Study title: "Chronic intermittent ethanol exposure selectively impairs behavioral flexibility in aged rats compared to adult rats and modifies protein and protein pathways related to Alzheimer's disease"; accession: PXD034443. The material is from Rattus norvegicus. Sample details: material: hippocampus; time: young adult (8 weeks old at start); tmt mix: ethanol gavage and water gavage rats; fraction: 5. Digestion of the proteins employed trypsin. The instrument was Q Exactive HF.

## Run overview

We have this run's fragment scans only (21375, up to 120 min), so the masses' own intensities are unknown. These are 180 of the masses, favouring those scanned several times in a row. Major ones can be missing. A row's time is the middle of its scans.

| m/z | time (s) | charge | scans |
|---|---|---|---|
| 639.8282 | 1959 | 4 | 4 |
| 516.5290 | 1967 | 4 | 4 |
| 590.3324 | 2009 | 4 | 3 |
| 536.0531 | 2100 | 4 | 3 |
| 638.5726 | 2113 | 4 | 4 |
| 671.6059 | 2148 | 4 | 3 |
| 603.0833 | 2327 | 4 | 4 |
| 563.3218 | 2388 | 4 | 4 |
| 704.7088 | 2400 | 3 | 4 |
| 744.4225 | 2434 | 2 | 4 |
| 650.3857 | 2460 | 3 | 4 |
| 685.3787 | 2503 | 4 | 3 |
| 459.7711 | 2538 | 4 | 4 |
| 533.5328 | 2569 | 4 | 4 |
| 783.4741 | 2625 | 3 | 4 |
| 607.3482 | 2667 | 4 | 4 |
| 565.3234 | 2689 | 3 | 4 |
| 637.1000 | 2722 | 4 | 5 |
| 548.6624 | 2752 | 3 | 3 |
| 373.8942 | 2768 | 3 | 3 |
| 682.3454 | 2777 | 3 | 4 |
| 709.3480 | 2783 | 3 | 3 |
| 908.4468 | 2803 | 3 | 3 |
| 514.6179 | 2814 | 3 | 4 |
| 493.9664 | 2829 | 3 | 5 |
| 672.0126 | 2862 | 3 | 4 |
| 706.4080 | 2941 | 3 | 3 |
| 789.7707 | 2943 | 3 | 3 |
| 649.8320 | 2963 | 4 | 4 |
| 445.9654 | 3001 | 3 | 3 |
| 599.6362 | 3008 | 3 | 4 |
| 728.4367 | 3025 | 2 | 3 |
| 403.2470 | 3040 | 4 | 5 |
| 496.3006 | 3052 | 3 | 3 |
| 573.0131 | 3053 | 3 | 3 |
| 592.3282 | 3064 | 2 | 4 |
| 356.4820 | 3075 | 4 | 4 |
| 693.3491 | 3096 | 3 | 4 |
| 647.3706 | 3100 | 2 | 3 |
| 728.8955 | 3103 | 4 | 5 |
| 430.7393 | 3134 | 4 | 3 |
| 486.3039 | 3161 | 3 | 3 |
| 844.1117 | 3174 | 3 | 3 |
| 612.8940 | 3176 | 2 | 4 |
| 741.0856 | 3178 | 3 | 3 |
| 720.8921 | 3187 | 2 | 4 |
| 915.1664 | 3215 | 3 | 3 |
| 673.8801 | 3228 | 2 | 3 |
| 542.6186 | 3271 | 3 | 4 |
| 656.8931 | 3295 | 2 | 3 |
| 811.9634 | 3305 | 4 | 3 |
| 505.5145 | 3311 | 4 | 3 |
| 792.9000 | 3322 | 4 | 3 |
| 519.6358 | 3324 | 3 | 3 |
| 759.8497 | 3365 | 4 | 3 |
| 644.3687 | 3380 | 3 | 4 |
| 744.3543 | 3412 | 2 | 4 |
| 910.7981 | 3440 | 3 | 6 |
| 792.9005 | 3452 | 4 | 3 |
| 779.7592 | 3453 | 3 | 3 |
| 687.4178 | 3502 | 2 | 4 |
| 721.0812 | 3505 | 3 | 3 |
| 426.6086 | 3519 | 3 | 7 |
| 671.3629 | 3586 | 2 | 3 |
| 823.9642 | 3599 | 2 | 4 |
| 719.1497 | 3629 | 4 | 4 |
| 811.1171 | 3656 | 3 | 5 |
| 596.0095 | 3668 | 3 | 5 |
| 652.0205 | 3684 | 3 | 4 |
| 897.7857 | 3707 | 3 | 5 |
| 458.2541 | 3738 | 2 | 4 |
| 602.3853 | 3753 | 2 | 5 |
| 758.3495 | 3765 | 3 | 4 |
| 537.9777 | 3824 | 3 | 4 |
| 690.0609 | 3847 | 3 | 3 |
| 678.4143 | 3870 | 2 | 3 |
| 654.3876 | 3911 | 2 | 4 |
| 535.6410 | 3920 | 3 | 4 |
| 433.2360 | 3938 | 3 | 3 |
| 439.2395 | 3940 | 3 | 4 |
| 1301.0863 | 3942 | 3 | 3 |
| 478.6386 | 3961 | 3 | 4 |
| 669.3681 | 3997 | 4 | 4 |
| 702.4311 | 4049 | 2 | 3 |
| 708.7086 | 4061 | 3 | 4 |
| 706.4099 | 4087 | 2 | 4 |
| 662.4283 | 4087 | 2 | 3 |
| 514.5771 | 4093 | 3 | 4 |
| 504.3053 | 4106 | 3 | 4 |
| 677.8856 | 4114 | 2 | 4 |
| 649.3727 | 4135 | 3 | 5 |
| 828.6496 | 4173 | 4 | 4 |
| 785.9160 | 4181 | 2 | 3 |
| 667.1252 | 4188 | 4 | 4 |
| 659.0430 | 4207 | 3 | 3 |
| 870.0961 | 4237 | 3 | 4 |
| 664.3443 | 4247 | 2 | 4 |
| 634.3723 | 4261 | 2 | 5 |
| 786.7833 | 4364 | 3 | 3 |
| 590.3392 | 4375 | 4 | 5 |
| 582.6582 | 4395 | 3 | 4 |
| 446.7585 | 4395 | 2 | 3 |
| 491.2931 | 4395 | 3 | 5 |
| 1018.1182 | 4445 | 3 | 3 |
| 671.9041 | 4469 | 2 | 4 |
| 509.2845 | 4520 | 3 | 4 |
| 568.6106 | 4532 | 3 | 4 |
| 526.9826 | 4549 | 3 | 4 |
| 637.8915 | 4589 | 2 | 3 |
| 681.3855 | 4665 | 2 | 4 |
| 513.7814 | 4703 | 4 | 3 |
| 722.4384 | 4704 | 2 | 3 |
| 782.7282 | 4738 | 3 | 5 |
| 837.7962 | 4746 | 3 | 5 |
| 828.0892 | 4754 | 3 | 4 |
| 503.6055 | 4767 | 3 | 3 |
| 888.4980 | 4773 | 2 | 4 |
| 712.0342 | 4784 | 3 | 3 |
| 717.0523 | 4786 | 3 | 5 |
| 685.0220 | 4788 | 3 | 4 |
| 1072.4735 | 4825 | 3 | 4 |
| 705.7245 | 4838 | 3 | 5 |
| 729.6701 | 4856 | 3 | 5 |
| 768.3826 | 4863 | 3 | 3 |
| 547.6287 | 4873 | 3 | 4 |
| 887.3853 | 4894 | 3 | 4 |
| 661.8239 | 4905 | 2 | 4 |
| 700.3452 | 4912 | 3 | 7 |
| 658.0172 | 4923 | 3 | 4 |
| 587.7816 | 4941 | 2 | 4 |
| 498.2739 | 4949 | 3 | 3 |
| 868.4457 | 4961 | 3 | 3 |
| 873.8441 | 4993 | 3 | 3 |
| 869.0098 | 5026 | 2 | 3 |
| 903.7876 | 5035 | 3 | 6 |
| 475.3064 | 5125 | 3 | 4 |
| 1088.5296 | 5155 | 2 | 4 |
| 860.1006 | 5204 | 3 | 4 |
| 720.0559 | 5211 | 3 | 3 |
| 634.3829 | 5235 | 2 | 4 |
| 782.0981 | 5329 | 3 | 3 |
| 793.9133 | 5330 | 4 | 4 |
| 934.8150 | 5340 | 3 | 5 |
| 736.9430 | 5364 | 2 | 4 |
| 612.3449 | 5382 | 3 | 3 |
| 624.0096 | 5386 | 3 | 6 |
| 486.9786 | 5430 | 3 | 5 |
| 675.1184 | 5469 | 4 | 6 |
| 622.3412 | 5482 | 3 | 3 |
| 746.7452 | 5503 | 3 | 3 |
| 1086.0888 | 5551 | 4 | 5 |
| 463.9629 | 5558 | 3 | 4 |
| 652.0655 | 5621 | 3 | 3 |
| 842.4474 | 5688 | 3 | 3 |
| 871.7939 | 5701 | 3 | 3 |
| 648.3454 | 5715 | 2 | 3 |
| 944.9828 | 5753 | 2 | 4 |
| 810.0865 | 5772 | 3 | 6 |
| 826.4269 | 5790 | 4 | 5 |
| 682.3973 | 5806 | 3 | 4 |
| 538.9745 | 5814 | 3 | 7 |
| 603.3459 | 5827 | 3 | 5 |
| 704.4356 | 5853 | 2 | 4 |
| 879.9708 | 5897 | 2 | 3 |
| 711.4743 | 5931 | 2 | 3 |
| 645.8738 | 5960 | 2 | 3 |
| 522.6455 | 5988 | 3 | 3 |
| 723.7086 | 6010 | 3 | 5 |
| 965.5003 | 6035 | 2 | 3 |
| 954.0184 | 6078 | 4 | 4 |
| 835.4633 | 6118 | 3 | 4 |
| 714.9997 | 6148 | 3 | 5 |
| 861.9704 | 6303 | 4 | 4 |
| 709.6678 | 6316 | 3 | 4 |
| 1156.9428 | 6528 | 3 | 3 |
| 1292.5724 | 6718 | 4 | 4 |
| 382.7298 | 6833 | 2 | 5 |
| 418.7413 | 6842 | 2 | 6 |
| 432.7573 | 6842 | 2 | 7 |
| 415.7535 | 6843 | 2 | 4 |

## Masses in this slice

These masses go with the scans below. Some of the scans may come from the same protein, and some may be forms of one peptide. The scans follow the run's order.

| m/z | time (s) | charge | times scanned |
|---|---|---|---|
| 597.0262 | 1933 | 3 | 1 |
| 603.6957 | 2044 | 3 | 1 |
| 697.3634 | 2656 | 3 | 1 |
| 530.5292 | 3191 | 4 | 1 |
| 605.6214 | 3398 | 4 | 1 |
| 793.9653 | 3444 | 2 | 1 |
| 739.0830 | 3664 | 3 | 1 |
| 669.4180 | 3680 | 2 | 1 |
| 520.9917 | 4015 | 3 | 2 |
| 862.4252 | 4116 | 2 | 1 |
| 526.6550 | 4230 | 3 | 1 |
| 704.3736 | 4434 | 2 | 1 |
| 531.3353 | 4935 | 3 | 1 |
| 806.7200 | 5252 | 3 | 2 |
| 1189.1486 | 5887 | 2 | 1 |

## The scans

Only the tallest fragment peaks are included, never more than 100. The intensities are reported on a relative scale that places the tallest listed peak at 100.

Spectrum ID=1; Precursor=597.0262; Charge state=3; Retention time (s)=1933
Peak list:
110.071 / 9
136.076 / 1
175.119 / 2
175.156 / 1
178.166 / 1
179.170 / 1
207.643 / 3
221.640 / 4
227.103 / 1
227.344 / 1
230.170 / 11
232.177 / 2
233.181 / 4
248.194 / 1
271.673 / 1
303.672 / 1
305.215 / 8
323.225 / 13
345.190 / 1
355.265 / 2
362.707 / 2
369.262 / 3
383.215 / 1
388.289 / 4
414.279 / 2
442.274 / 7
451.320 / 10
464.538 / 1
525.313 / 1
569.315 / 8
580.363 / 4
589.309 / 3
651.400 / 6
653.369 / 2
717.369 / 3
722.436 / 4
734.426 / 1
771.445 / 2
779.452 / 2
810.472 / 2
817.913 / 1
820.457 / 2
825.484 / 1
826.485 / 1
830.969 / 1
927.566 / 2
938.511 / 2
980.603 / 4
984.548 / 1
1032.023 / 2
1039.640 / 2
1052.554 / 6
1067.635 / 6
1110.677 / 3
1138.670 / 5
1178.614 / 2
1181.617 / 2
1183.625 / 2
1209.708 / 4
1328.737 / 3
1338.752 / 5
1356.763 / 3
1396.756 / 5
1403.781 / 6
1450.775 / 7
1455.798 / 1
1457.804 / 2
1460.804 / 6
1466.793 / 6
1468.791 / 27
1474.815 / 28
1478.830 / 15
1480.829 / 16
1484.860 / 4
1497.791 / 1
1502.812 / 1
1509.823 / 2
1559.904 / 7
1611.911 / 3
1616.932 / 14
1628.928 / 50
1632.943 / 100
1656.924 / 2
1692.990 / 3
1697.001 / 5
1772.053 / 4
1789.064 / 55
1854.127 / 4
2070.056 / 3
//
Labelled peaks:
305.215	tag ion
369.262	b1(2+)
451.320	y1
525.313	b4-H2O(2+)
580.363	y2
651.400	y3
722.436	y4
938.511	y6
980.603	b3
1039.640	a4
1052.554	y7
1067.635	b4
1110.677	a5
1138.670	b5
1209.708	b6
1338.752	b7
1789.064	prec
Potential peptides:
* (tmtpro)-K(tmtpro)NESAAEK(tmtpro) (probable)

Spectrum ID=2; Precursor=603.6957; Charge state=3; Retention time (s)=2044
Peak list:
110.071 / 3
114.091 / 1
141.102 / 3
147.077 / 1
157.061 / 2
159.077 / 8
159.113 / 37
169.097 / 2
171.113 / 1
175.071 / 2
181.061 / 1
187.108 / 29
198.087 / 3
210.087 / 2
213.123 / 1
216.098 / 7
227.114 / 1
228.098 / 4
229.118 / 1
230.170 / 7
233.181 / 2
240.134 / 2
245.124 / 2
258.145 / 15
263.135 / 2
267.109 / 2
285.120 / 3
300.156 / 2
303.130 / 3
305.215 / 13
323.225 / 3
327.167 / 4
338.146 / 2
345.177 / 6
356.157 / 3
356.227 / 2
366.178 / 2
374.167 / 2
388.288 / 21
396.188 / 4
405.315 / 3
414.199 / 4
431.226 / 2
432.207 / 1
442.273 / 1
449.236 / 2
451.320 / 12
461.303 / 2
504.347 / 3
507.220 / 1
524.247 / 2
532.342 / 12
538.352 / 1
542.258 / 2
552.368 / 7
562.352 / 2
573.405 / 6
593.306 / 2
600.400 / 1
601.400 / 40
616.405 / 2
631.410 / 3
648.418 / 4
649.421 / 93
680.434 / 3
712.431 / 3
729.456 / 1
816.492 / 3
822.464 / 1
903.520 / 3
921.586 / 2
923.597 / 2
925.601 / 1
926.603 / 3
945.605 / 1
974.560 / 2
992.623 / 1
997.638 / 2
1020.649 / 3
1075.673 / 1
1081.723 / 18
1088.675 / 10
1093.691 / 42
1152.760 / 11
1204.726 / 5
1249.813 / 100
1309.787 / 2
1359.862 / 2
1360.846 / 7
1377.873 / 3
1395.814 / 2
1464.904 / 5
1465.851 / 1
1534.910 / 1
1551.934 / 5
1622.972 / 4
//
Labelled peaks:
147.077	internal SS-CO
157.061	internal SS-H2O
159.077	internal AS
159.113	a2
169.097	b2-H2O
171.113	internal VA
175.071	internal SS
187.108	b2
198.087	internal SQ-H2O
216.098	internal SQ
240.134	b3-H2O
258.145	b3
285.120	internal SSQ-H2O
303.130	internal SSQ
305.215	tag ion
327.167	b4-H2O
345.177	b4
374.167	internal ASSQ
414.199	b5-H2O
432.207	b5
451.320	y1
504.347	internal AK(tmtpro)
542.258	b6-H2O
552.368	y2
601.400	internal PAK(tmtpro)
616.405	y6-H2O(2+)
631.410	y3-H2O
649.421	y3
680.434	y7-H2O(2+)
729.456	internal QPAK(tmtpro)
1081.723	y4
1152.760	y5
1249.813	y6
1359.862	y7-H2O
1360.846	y7-NH3
1377.873	y7
1464.904	y8
1534.910	y9-NH3
1551.934	y9
1622.972	y10
Potential peptides:
* SVASSQPAK(tmtpro)PTK(tmtpro) (confident)

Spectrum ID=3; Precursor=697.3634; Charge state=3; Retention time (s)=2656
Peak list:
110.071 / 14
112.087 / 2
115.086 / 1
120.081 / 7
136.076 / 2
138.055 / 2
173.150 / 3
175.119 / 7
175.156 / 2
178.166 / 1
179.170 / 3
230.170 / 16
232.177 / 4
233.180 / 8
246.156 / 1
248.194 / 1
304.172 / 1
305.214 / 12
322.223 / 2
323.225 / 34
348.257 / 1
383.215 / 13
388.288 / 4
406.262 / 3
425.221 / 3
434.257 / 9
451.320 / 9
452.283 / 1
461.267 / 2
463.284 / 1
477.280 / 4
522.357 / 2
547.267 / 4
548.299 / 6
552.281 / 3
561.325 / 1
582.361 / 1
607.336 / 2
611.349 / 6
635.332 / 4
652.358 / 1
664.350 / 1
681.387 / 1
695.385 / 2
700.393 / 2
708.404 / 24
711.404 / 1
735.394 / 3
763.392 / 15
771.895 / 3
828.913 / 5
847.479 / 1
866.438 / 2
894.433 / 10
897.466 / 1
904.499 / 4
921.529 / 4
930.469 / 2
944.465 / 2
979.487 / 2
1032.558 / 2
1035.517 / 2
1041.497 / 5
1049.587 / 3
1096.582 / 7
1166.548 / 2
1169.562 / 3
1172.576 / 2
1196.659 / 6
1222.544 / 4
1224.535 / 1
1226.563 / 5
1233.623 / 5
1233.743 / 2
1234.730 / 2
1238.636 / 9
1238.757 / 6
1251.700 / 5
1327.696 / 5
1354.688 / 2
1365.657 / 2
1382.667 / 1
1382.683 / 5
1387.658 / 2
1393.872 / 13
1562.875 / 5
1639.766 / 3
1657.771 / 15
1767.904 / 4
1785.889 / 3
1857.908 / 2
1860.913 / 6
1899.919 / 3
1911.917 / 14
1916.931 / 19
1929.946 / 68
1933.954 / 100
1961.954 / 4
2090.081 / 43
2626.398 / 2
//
Labelled peaks:
112.087	imm. R-NH3
120.081	imm. F
305.214	tag ion
406.262	a1
434.257	b1
451.320	y1
461.267	y5(2+)
548.299	b2
607.336	a3
611.349	y2
635.332	b3
664.350	y8(2+)
708.404	y3
735.394	a4
763.392	b4
771.895	y10(2+)
828.913	y11(2+)
847.479	y4-NH3
866.438	a5
894.433	b5
904.499	y5-NH3
921.529	y5
1032.558	y6-NH3
1041.497	b6
1049.587	y6
1169.562	b7
1196.659	y7
1327.696	y8
1354.688	a9
1365.657	b9-NH3
1382.683	b9
1639.766	b11
2090.081	prec
Potential peptides:
* (tmtpro)-ENSQMFQGRPC(cam)K(tmtpro) (confident)

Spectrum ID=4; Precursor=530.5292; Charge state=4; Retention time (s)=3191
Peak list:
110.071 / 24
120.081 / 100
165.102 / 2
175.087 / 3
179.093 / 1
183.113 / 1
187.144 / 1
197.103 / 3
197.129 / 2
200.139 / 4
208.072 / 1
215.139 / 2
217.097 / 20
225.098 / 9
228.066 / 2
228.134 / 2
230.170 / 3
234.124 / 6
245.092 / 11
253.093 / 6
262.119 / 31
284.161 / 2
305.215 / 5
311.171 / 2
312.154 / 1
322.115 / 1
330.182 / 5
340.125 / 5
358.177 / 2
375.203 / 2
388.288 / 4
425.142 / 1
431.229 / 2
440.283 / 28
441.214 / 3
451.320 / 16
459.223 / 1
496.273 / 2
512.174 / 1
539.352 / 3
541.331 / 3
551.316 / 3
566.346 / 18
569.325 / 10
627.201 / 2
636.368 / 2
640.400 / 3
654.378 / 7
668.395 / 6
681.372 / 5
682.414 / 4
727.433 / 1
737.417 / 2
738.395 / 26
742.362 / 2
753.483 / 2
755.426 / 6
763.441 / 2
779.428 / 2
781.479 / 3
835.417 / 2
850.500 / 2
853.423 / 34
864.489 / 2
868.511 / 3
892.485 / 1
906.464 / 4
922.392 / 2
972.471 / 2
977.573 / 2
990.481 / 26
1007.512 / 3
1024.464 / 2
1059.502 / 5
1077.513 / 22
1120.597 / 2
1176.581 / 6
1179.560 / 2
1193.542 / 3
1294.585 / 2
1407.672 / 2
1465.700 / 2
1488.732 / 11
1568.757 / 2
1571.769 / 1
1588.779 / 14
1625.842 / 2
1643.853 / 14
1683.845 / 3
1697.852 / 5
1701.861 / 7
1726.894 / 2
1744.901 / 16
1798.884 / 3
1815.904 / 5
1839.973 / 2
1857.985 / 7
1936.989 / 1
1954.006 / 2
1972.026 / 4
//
Labelled peaks:
110.071	imm. H
120.081	imm. F
187.144	internal LT-CO
197.103	internal SH-CO
197.129	internal LT-H2O
200.139	internal NL-CO
215.139	internal LT
225.098	internal SH
228.134	internal NL
253.093	internal HD
305.215	tag ion
322.115	internal SHD-H2O
340.125	internal SHD
425.142	internal HDGD
451.320	y1
566.346	y2
681.372	y3
738.395	y4
835.417	y5-H2O
853.423	y5
972.471	y6-H2O
990.481	y6
1059.502	y7-H2O
1077.513	y7
1176.581	y8
Potential peptides:
* (tmtpro)-FNLTYVSHDGDDK(tmtpro) (confident)

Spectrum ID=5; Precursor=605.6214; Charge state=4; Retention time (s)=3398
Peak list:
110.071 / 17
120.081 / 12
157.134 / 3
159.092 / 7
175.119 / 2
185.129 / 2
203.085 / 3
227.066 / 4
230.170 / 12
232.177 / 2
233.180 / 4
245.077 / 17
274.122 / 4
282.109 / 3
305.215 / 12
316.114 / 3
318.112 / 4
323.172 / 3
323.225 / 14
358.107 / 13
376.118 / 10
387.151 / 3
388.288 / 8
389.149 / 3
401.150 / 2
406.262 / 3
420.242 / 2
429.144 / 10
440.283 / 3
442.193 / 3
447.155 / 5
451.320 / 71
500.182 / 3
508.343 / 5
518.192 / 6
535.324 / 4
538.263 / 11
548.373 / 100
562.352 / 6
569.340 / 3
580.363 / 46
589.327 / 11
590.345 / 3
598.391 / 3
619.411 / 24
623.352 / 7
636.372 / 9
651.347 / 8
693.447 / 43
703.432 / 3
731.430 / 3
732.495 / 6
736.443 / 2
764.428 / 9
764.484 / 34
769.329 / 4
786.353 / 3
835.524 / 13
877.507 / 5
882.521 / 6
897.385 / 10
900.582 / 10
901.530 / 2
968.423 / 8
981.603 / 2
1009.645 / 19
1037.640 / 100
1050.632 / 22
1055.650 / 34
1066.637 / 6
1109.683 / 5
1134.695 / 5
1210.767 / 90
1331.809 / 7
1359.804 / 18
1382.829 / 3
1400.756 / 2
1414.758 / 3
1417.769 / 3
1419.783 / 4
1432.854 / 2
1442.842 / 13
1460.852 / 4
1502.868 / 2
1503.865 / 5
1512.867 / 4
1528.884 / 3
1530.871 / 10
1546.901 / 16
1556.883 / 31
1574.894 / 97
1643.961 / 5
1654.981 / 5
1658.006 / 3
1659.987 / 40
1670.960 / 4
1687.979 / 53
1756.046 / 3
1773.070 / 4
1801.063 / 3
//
Labelled peaks:
110.071	imm. H
157.134	internal LA-CO
185.129	internal LA
305.215	tag ion
323.172	internal PPQ
440.283	a1
451.320	y1
538.263	internal PPQTN
548.373	y2
619.411	y3
651.347	internal PPQTNL
732.495	y4
900.582	b2
1009.645	a3
1037.640	b3
1134.695	b4
1331.809	a6
1359.804	b6
1382.829	y10
1432.854	a7
1442.842	b7-H2O
1460.852	b7
1502.868	y11-NH3
1546.901	a8
1556.883	b8-H2O
1574.894	b8
1659.987	a9
1670.960	b9-NH3
1687.979	b9
1773.070	a10
1801.063	b10
Potential peptides:
* (tmtpro)-YK(tmtpro)HPPQTNLLAPK(tmtpro) (confident)

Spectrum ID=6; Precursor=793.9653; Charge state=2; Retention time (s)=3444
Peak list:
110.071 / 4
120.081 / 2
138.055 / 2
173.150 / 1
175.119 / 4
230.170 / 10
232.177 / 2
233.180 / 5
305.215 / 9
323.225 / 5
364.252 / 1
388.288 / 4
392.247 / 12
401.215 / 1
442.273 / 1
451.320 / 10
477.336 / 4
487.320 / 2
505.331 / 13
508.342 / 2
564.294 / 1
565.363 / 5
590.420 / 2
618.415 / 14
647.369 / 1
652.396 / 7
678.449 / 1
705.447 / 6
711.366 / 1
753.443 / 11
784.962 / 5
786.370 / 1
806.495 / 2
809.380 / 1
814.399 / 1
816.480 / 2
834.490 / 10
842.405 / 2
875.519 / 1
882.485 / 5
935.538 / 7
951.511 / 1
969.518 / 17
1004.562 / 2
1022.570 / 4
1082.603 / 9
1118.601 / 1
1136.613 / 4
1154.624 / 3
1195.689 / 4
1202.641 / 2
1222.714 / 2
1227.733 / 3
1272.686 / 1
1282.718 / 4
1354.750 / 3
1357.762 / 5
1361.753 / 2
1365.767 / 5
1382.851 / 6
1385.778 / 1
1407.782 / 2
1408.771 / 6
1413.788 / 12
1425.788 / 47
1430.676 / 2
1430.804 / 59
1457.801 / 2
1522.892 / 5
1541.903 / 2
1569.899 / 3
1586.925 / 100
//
Labelled peaks:
305.215	tag ion
364.252	a1
392.247	b1
451.320	y1
477.336	a2
487.320	b2-H2O
505.331	b2
565.363	y2
590.420	a3
618.415	b3
652.396	y3
705.447	b4
753.443	y4
784.962	prec-H2O(2+)
806.495	a5
816.480	b5-H2O
834.490	b5
882.485	y5
935.538	b6
951.511	y6-H2O
969.518	y6
1004.562	b7-H2O
1022.570	b7
1082.603	y7
1118.601	b8-H2O
1136.613	b8
1195.689	y8
1586.925	prec
Potential peptides:
* (tmtpro)-SIISETSNK(tmtpro) (confident)

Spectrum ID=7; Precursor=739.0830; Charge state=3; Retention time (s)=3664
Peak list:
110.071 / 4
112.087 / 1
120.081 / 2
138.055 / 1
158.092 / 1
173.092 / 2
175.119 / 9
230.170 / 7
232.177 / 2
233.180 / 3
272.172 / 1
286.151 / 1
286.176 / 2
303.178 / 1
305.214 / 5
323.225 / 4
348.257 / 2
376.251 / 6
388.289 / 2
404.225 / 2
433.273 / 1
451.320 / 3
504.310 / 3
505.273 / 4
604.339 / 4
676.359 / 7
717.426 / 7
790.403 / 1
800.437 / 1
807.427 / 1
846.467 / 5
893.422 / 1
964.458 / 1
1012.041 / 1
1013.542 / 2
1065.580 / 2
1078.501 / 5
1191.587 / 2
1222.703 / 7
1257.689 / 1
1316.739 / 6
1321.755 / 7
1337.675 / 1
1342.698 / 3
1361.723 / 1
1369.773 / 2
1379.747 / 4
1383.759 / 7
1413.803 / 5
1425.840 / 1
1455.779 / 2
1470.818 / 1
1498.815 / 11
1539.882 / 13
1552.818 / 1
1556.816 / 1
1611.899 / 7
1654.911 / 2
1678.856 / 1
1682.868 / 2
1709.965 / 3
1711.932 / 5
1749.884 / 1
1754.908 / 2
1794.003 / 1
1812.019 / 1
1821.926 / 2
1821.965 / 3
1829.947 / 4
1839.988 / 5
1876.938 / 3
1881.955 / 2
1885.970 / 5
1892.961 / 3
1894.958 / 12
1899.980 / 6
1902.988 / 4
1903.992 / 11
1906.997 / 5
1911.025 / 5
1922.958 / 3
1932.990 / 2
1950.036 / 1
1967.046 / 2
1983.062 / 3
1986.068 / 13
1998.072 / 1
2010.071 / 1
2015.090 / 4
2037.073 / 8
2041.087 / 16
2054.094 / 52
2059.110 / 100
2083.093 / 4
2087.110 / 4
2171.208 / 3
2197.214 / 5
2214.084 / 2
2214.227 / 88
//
Labelled peaks:
112.087	imm. R-NH3
120.081	imm. F
158.092	y1-NH3
175.119	y1
286.151	y2-NH3
303.178	y2
305.214	tag ion
348.257	a1
376.251	b1
404.225	y3
504.310	b2
505.273	y4
604.339	y5
676.359	b4
717.426	y6
790.403	b5
846.467	y7
1222.703	b6
1369.773	b7
1425.840	y9
1470.818	a8
1498.815	b8
1539.882	y10
1611.899	b9
1654.911	y11
1711.932	y12
1794.003	b11-H2O
1812.019	b11
1821.965	y13-H2O
1839.988	y13
Potential peptides:
* (tmtpro)-AQGDNK(tmtpro)FEIVTTQR (confident)

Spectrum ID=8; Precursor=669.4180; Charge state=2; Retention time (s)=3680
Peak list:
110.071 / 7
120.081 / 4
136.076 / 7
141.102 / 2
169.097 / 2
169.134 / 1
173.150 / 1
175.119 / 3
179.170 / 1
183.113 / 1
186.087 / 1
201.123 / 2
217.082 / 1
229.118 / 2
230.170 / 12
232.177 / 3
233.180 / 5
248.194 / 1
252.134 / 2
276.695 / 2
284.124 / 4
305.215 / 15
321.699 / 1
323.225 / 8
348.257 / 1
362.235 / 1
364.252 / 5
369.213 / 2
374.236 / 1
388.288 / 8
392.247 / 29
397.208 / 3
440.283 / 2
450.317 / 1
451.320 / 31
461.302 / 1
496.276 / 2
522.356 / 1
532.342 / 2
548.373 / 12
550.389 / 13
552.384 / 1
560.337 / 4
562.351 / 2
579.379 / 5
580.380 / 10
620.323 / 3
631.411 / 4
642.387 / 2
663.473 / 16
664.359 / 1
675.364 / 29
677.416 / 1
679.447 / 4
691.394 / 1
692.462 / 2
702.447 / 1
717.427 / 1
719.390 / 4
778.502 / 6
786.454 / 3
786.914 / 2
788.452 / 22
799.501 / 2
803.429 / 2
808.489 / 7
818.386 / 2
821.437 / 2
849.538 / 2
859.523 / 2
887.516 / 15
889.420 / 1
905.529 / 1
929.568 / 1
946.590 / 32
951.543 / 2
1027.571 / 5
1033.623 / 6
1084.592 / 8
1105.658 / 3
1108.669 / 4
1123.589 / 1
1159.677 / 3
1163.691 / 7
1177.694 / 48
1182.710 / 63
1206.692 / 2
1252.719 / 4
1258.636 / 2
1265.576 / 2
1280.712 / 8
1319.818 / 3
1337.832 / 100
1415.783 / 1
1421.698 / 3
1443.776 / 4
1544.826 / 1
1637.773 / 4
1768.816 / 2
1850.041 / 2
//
Labelled peaks:
284.124	internal PAD
305.215	tag ion
364.252	a1
392.247	b1
397.208	internal PADI
451.320	y1
461.302	a2
496.276	internal PADIV
532.342	a3
550.389	y2
560.337	b3
663.473	y3
675.364	b4
778.502	y4
788.452	b5
849.538	y5
859.523	a6
887.516	b6
929.568	y6-NH3
946.590	y6
1337.832	prec
Potential peptides:
* (tmtpro)-SPADIVK(tmtpro) (confident)

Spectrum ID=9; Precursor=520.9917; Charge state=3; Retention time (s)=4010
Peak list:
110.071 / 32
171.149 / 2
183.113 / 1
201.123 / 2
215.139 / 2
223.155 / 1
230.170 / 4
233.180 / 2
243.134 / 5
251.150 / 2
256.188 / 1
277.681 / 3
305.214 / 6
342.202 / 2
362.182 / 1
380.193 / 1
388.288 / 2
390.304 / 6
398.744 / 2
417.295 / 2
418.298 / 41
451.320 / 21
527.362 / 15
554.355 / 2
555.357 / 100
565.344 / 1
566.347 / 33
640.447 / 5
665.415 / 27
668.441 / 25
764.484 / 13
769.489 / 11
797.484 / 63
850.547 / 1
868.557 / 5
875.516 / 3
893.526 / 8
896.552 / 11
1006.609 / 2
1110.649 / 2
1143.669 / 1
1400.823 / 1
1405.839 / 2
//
Labelled peaks:
110.071	imm. H
215.139	internal LE-CO
223.155	internal HL-CO
243.134	internal LE
251.150	internal HL
305.214	tag ion
342.202	internal LEV
362.182	internal HLE-H2O
380.193	internal HLE
390.304	a1
418.298	b1
451.320	y1
527.362	a2
555.357	b2
566.347	y2
640.447	a3
665.415	y3
668.441	b3
764.484	y4
769.489	a4
797.484	b4
868.557	a5
875.516	y5-H2O
893.526	y5
896.552	b5
1006.609	y6
1110.649	b7
1143.669	y7
Potential peptides:
* (tmtpro)-IHLEVVDK(tmtpro) (confident)

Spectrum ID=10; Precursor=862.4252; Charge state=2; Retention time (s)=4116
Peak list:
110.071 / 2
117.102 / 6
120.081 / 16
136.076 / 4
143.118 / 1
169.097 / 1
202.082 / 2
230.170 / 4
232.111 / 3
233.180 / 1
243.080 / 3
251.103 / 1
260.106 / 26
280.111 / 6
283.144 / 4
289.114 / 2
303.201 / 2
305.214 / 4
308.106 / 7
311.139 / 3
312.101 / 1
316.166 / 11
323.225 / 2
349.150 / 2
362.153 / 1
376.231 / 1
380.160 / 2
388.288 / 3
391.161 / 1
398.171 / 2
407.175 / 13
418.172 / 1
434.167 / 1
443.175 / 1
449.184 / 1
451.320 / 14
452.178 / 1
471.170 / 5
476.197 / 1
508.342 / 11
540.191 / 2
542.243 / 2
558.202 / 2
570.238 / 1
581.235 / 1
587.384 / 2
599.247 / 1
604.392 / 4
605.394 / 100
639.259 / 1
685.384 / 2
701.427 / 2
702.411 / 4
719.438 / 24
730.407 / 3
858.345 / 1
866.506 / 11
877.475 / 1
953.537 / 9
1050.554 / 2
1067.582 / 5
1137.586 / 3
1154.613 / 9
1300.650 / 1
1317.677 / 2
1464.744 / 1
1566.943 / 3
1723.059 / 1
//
Labelled peaks:
120.081	imm. F
136.076	imm. Y
202.082	internal SN
232.111	a2
251.103	internal YS
260.106	b2
280.111	internal C(cam)F-CO
283.144	internal FY-CO
289.114	internal SNS
305.214	tag ion
308.106	internal C(cam)F
311.139	internal FY
349.150	internal NSF
380.160	internal FYS-H2O
398.171	internal FYS
407.175	b3
451.320	y1
452.178	internal YSNS
471.170	internal C(cam)FY
508.342	y2
542.243	a4
558.202	internal C(cam)FYS
570.238	b4
587.384	y3-H2O
605.394	y3
639.259	b5-H2O
701.427	y4-H2O
702.411	y4-NH3
719.438	y4
858.345	b7
866.506	y5
953.537	y6
1050.554	y7-NH3
1067.582	y7
1137.586	y8-NH3
1154.613	y8
1300.650	y9-NH3
1317.677	y9
1464.744	y10
Potential peptides:
* VC(cam)FYSNSFNPGK(tmtpro) (confident)

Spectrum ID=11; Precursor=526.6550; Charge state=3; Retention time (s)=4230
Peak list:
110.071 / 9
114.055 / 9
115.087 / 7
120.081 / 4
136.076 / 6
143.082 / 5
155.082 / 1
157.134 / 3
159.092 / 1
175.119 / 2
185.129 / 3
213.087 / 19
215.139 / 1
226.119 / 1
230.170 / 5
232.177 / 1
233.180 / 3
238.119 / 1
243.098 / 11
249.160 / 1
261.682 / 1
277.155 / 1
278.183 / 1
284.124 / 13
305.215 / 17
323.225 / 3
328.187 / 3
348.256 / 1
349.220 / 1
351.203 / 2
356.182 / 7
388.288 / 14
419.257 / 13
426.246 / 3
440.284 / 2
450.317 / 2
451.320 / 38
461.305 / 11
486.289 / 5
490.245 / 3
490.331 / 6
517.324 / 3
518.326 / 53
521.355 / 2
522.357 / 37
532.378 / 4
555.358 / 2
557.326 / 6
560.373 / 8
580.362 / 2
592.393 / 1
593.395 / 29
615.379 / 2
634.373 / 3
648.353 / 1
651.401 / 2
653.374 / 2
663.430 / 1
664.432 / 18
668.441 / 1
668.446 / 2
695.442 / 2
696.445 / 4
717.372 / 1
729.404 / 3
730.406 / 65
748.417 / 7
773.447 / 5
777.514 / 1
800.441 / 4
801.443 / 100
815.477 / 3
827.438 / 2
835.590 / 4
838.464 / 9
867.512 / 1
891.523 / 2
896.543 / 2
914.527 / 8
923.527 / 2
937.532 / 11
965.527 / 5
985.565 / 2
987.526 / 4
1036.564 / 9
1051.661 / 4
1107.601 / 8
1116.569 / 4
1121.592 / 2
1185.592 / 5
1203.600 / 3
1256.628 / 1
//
Labelled peaks:
115.087	internal AA-CO
143.082	internal AA
157.134	internal AL-CO
185.129	internal AL
213.087	internal PD
261.682	y2(2+)
284.124	internal PDA
305.215	tag ion
419.257	b1
451.320	y1
490.331	a2
518.326	b2
522.357	y2
593.395	y3
615.379	b3
664.432	y4
730.406	b4
773.447	a5
777.514	y5
801.443	b5
914.527	b6
985.565	b7
Potential peptides:
* (tmtpro)-NVPDALAAAK(tmtpro) (confident)

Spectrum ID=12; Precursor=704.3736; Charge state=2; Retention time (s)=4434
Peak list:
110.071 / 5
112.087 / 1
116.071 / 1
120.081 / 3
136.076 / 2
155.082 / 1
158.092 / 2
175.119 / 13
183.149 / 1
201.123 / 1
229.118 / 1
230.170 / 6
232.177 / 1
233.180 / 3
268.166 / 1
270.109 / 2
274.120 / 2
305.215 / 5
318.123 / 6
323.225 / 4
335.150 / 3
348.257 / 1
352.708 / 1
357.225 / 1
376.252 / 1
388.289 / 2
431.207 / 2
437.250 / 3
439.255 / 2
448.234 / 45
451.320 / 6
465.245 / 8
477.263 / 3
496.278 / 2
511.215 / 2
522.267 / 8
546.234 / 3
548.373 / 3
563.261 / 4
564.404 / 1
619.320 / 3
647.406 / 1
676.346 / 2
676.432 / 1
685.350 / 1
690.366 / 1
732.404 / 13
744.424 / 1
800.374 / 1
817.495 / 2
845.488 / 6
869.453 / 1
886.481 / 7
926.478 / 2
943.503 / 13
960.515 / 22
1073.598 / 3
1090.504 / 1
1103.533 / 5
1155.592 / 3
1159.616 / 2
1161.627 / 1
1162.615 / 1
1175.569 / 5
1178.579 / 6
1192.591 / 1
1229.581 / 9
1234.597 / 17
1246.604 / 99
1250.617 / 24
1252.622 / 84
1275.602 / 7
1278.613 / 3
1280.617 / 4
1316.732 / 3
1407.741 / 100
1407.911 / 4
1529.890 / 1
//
Labelled peaks:
112.087	imm. R-NH3
158.092	y1-NH3
175.119	y1
268.166	internal GPL
305.215	tag ion
318.123	y2-NH3
335.150	y2
431.207	y3-NH3
437.250	a1
439.255	internal PLID
448.234	y3
465.245	b1
522.267	b2
546.234	y4-NH3
563.261	y4
619.320	b3
676.346	y5
732.404	b4
817.495	a5
845.488	b5
869.453	y7-NH3
886.481	y7
926.478	y8-NH3
943.503	y8
960.515	b6
1073.598	b7
1407.741	prec
Potential peptides:
* (tmtpro)-C(cam)GPLIDLC(cam)R (confident)

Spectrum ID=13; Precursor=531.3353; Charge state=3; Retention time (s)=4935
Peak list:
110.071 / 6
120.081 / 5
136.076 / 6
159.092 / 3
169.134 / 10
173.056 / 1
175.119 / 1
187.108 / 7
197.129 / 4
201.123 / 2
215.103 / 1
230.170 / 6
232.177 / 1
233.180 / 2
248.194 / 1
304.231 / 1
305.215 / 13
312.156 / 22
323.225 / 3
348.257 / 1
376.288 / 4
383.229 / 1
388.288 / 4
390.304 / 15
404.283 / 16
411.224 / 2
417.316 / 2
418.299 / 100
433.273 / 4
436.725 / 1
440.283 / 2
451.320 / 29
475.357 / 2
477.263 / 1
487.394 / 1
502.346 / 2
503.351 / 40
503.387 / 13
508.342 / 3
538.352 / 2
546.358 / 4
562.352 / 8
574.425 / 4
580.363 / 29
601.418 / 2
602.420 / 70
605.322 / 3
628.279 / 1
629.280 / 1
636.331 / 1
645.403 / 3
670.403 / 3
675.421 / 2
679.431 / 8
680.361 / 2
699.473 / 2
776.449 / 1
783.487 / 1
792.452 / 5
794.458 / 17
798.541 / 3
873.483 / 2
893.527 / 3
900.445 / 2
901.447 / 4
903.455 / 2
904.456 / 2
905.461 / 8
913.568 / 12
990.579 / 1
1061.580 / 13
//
Labelled peaks:
169.134	internal VP-CO
187.108	internal VD-CO
197.129	internal VP
215.103	internal VD
305.215	tag ion
312.156	internal PVD
376.288	a1
404.283	b1
411.224	internal VPVD
451.320	y1
475.357	a2
503.351	b2
562.352	y2-H2O
574.425	a3
580.363	y2
602.420	b3
679.431	y3
699.473	b4
776.449	y4-H2O
794.458	y4
798.541	b5
893.527	y5
913.568	b6
990.579	y6
Potential peptides:
* (tmtpro)-VVVPVDVEK(tmtpro) (confident)

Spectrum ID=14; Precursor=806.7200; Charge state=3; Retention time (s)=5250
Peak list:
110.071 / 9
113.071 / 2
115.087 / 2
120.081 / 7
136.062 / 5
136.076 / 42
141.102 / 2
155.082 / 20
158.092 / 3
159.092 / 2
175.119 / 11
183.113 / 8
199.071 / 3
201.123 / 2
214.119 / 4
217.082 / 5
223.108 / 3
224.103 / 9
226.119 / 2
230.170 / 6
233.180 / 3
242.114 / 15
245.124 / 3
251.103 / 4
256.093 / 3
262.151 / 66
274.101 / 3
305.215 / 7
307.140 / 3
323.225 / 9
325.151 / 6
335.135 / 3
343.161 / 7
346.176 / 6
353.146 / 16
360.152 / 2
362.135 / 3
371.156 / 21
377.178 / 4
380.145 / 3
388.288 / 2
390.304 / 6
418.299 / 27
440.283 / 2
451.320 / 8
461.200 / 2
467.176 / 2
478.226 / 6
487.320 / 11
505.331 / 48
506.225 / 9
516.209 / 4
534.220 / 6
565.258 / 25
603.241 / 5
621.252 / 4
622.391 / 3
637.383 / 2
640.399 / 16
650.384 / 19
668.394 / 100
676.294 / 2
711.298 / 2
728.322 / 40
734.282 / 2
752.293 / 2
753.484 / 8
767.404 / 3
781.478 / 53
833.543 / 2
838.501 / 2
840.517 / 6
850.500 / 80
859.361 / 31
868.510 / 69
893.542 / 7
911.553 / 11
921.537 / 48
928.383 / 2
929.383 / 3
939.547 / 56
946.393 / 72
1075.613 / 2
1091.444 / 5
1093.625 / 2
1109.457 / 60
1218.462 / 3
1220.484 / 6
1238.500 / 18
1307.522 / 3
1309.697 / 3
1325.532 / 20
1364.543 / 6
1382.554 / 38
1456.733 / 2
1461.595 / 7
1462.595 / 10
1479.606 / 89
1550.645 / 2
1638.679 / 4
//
Labelled peaks:
136.076	imm. Y
155.082	internal PG
158.092	y1-NH3
175.119	y1
183.113	internal LS-H2O
199.071	internal SE-H2O
201.123	internal LS
217.082	internal SE
223.108	internal SY-CO
224.103	internal PGS-H2O
226.119	internal APG
242.114	internal PGS
245.124	y2-NH3
251.103	internal SY
256.093	internal GSE-H2O
262.151	y2
274.101	internal GSE
305.215	tag ion
360.152	y3-NH3
362.135	internal SEY-H2O
371.156	internal PGSE
377.178	y3
380.145	internal SEY
390.304	a1
418.299	b1
461.200	y4-NH3
467.176	internal SEYS
478.226	y4
487.320	b2-H2O
505.331	b2
534.220	internal PGSEY
565.258	y5
621.252	internal PGSEYS
640.399	a3
650.384	b3-H2O
668.394	b3
711.298	y6-NH3
728.322	y6
753.484	a4
781.478	b4
840.517	a5
850.500	b5-H2O
859.361	y7
868.510	b5
911.553	a6
921.537	b6-H2O
928.383	y8-H2O
939.547	b6
946.393	y8
1075.613	b8-H2O
1091.444	y9-H2O
1093.625	b8
1109.457	y9
1220.484	y10-H2O
1238.500	y10
1307.522	y11-H2O
1309.697	b10
1325.532	y11
1364.543	y12-H2O
1382.554	y12
1461.595	y13-H2O
1462.595	y13-H2O iso1
1479.606	y13
1550.645	y14
Potential peptides:
* (tmtpro)-LSYLSAPGSEYSMYSTDSR (confident)

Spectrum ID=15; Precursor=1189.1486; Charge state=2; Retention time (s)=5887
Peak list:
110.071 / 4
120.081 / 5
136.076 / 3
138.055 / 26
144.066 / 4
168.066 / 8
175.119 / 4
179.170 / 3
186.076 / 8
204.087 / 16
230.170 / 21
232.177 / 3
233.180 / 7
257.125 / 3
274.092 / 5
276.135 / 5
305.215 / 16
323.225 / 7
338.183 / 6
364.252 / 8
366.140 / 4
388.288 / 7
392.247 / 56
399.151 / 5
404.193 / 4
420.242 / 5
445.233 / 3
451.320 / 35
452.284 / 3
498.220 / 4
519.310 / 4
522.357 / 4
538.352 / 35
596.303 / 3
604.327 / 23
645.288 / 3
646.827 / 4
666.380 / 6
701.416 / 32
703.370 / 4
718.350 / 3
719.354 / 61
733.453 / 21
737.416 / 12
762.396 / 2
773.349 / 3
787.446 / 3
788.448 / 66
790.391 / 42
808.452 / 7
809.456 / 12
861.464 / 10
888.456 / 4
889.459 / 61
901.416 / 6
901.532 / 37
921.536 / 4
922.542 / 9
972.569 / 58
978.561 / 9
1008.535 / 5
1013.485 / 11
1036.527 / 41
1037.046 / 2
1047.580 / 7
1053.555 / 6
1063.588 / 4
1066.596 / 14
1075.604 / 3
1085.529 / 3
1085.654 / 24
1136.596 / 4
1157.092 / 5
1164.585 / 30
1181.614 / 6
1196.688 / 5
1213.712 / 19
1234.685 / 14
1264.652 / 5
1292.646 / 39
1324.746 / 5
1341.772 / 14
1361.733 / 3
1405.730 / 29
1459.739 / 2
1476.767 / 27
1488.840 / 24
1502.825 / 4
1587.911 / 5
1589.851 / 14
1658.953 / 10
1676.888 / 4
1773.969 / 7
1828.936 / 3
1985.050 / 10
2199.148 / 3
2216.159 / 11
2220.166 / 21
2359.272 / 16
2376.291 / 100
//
Labelled peaks:
120.081	imm. F
136.076	imm. Y
257.125	internal QQ
276.135	internal FQ
305.215	tag ion
364.252	a1
392.247	b1
399.151	internal PDDA
404.193	internal FQQ
451.320	y1
498.220	internal PDDAV
538.352	y2
604.327	b3
645.288	internal PDDAVF
701.416	y3
719.354	b4
762.396	a5
788.448	y4
790.391	b5
861.464	a6
889.459	b6
901.532	y5
972.569	y6
1008.535	a7
1036.527	b7
1085.654	y7
1136.596	a8
1164.585	b8
1196.688	y8-NH3
1213.712	y8
1264.652	a9
1292.646	b9
1324.746	y9-NH3
1341.772	y9
1405.730	b10
1459.739	b11-NH3
1476.767	b11
1488.840	y10
1587.911	y11
1589.851	b12
1658.953	y12
1676.888	b13
1773.969	y13
Potential peptides:
* (tmtpro)-SPDDAVFQQIALSYSK(tmtpro) (confident)

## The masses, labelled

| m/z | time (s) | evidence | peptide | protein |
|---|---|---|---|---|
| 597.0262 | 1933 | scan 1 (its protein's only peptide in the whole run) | (tmtpro)-K(tmtpro)NESAAEK(tmtpro) | Slc2a5 (rests on one peptide) |
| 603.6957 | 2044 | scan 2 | SVASSQPAK(tmtpro)PTK(tmtpro) | Tjp1 |
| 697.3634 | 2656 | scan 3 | (tmtpro)-ENSQMFQGRPC(cam)K(tmtpro) | Cpd |
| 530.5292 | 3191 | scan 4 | (tmtpro)-FNLTYVSHDGDDK(tmtpro) | Tars1 |
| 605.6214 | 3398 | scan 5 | (tmtpro)-YK(tmtpro)HPPQTNLLAPK(tmtpro) | Ptk2b |
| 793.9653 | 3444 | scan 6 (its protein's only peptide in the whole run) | (tmtpro)-SIISETSNK(tmtpro) | Ccdc90b (rests on one peptide) |
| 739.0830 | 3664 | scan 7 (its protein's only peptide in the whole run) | (tmtpro)-AQGDNK(tmtpro)FEIVTTQR | Arap2 (rests on one peptide) |
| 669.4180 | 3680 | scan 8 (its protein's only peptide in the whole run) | (tmtpro)-SPADIVK(tmtpro) | Cab39 (rests on one peptide) |
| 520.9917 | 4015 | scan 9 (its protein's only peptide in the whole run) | (tmtpro)-IHLEVVDK(tmtpro) | Scn1b (rests on one peptide) |
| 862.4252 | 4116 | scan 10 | VC(cam)FYSNSFNPGK(tmtpro) | Ptk2b |
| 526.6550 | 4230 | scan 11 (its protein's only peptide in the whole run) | (tmtpro)-NVPDALAAAK(tmtpro) | Phlpp1 (rests on one peptide) |
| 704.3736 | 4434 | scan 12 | (tmtpro)-C(cam)GPLIDLC(cam)R | Tars1 |
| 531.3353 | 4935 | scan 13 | (tmtpro)-VVVPVDVEK(tmtpro) | Ptk2b |
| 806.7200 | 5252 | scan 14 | (tmtpro)-LSYLSAPGSEYSMYSTDSR | Tjp1 |
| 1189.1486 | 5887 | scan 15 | (tmtpro)-SPDDAVFQQIALSYSK(tmtpro) | Cpd |

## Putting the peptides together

- Scans 2 and 14: 2 peptides of Tight junction protein ZO-1 (Tjp1, A0A0G2K2P5). These scans cover residues 175-186 and 820-838 of its 1765 residues.
- Scans 3 and 15: 2 peptides of Carboxypeptidase D (Cpd, Q9JHW1). These scans cover residues 694-721 of its 1378 residues.
- Scans 4 and 12: 2 peptides of Threonine--tRNA ligase 1, cytoplasmic (Tars1, Q5XHY5). These scans cover residues 226-234 and 543-555 of its 695 residues.
- Scans 5, 10 and 13: 3 peptides of Protein-tyrosine kinase 2-beta (Ptk2b, P70600). These scans cover residues 27-35, 43-54 and 722-734 of its 1009 residues.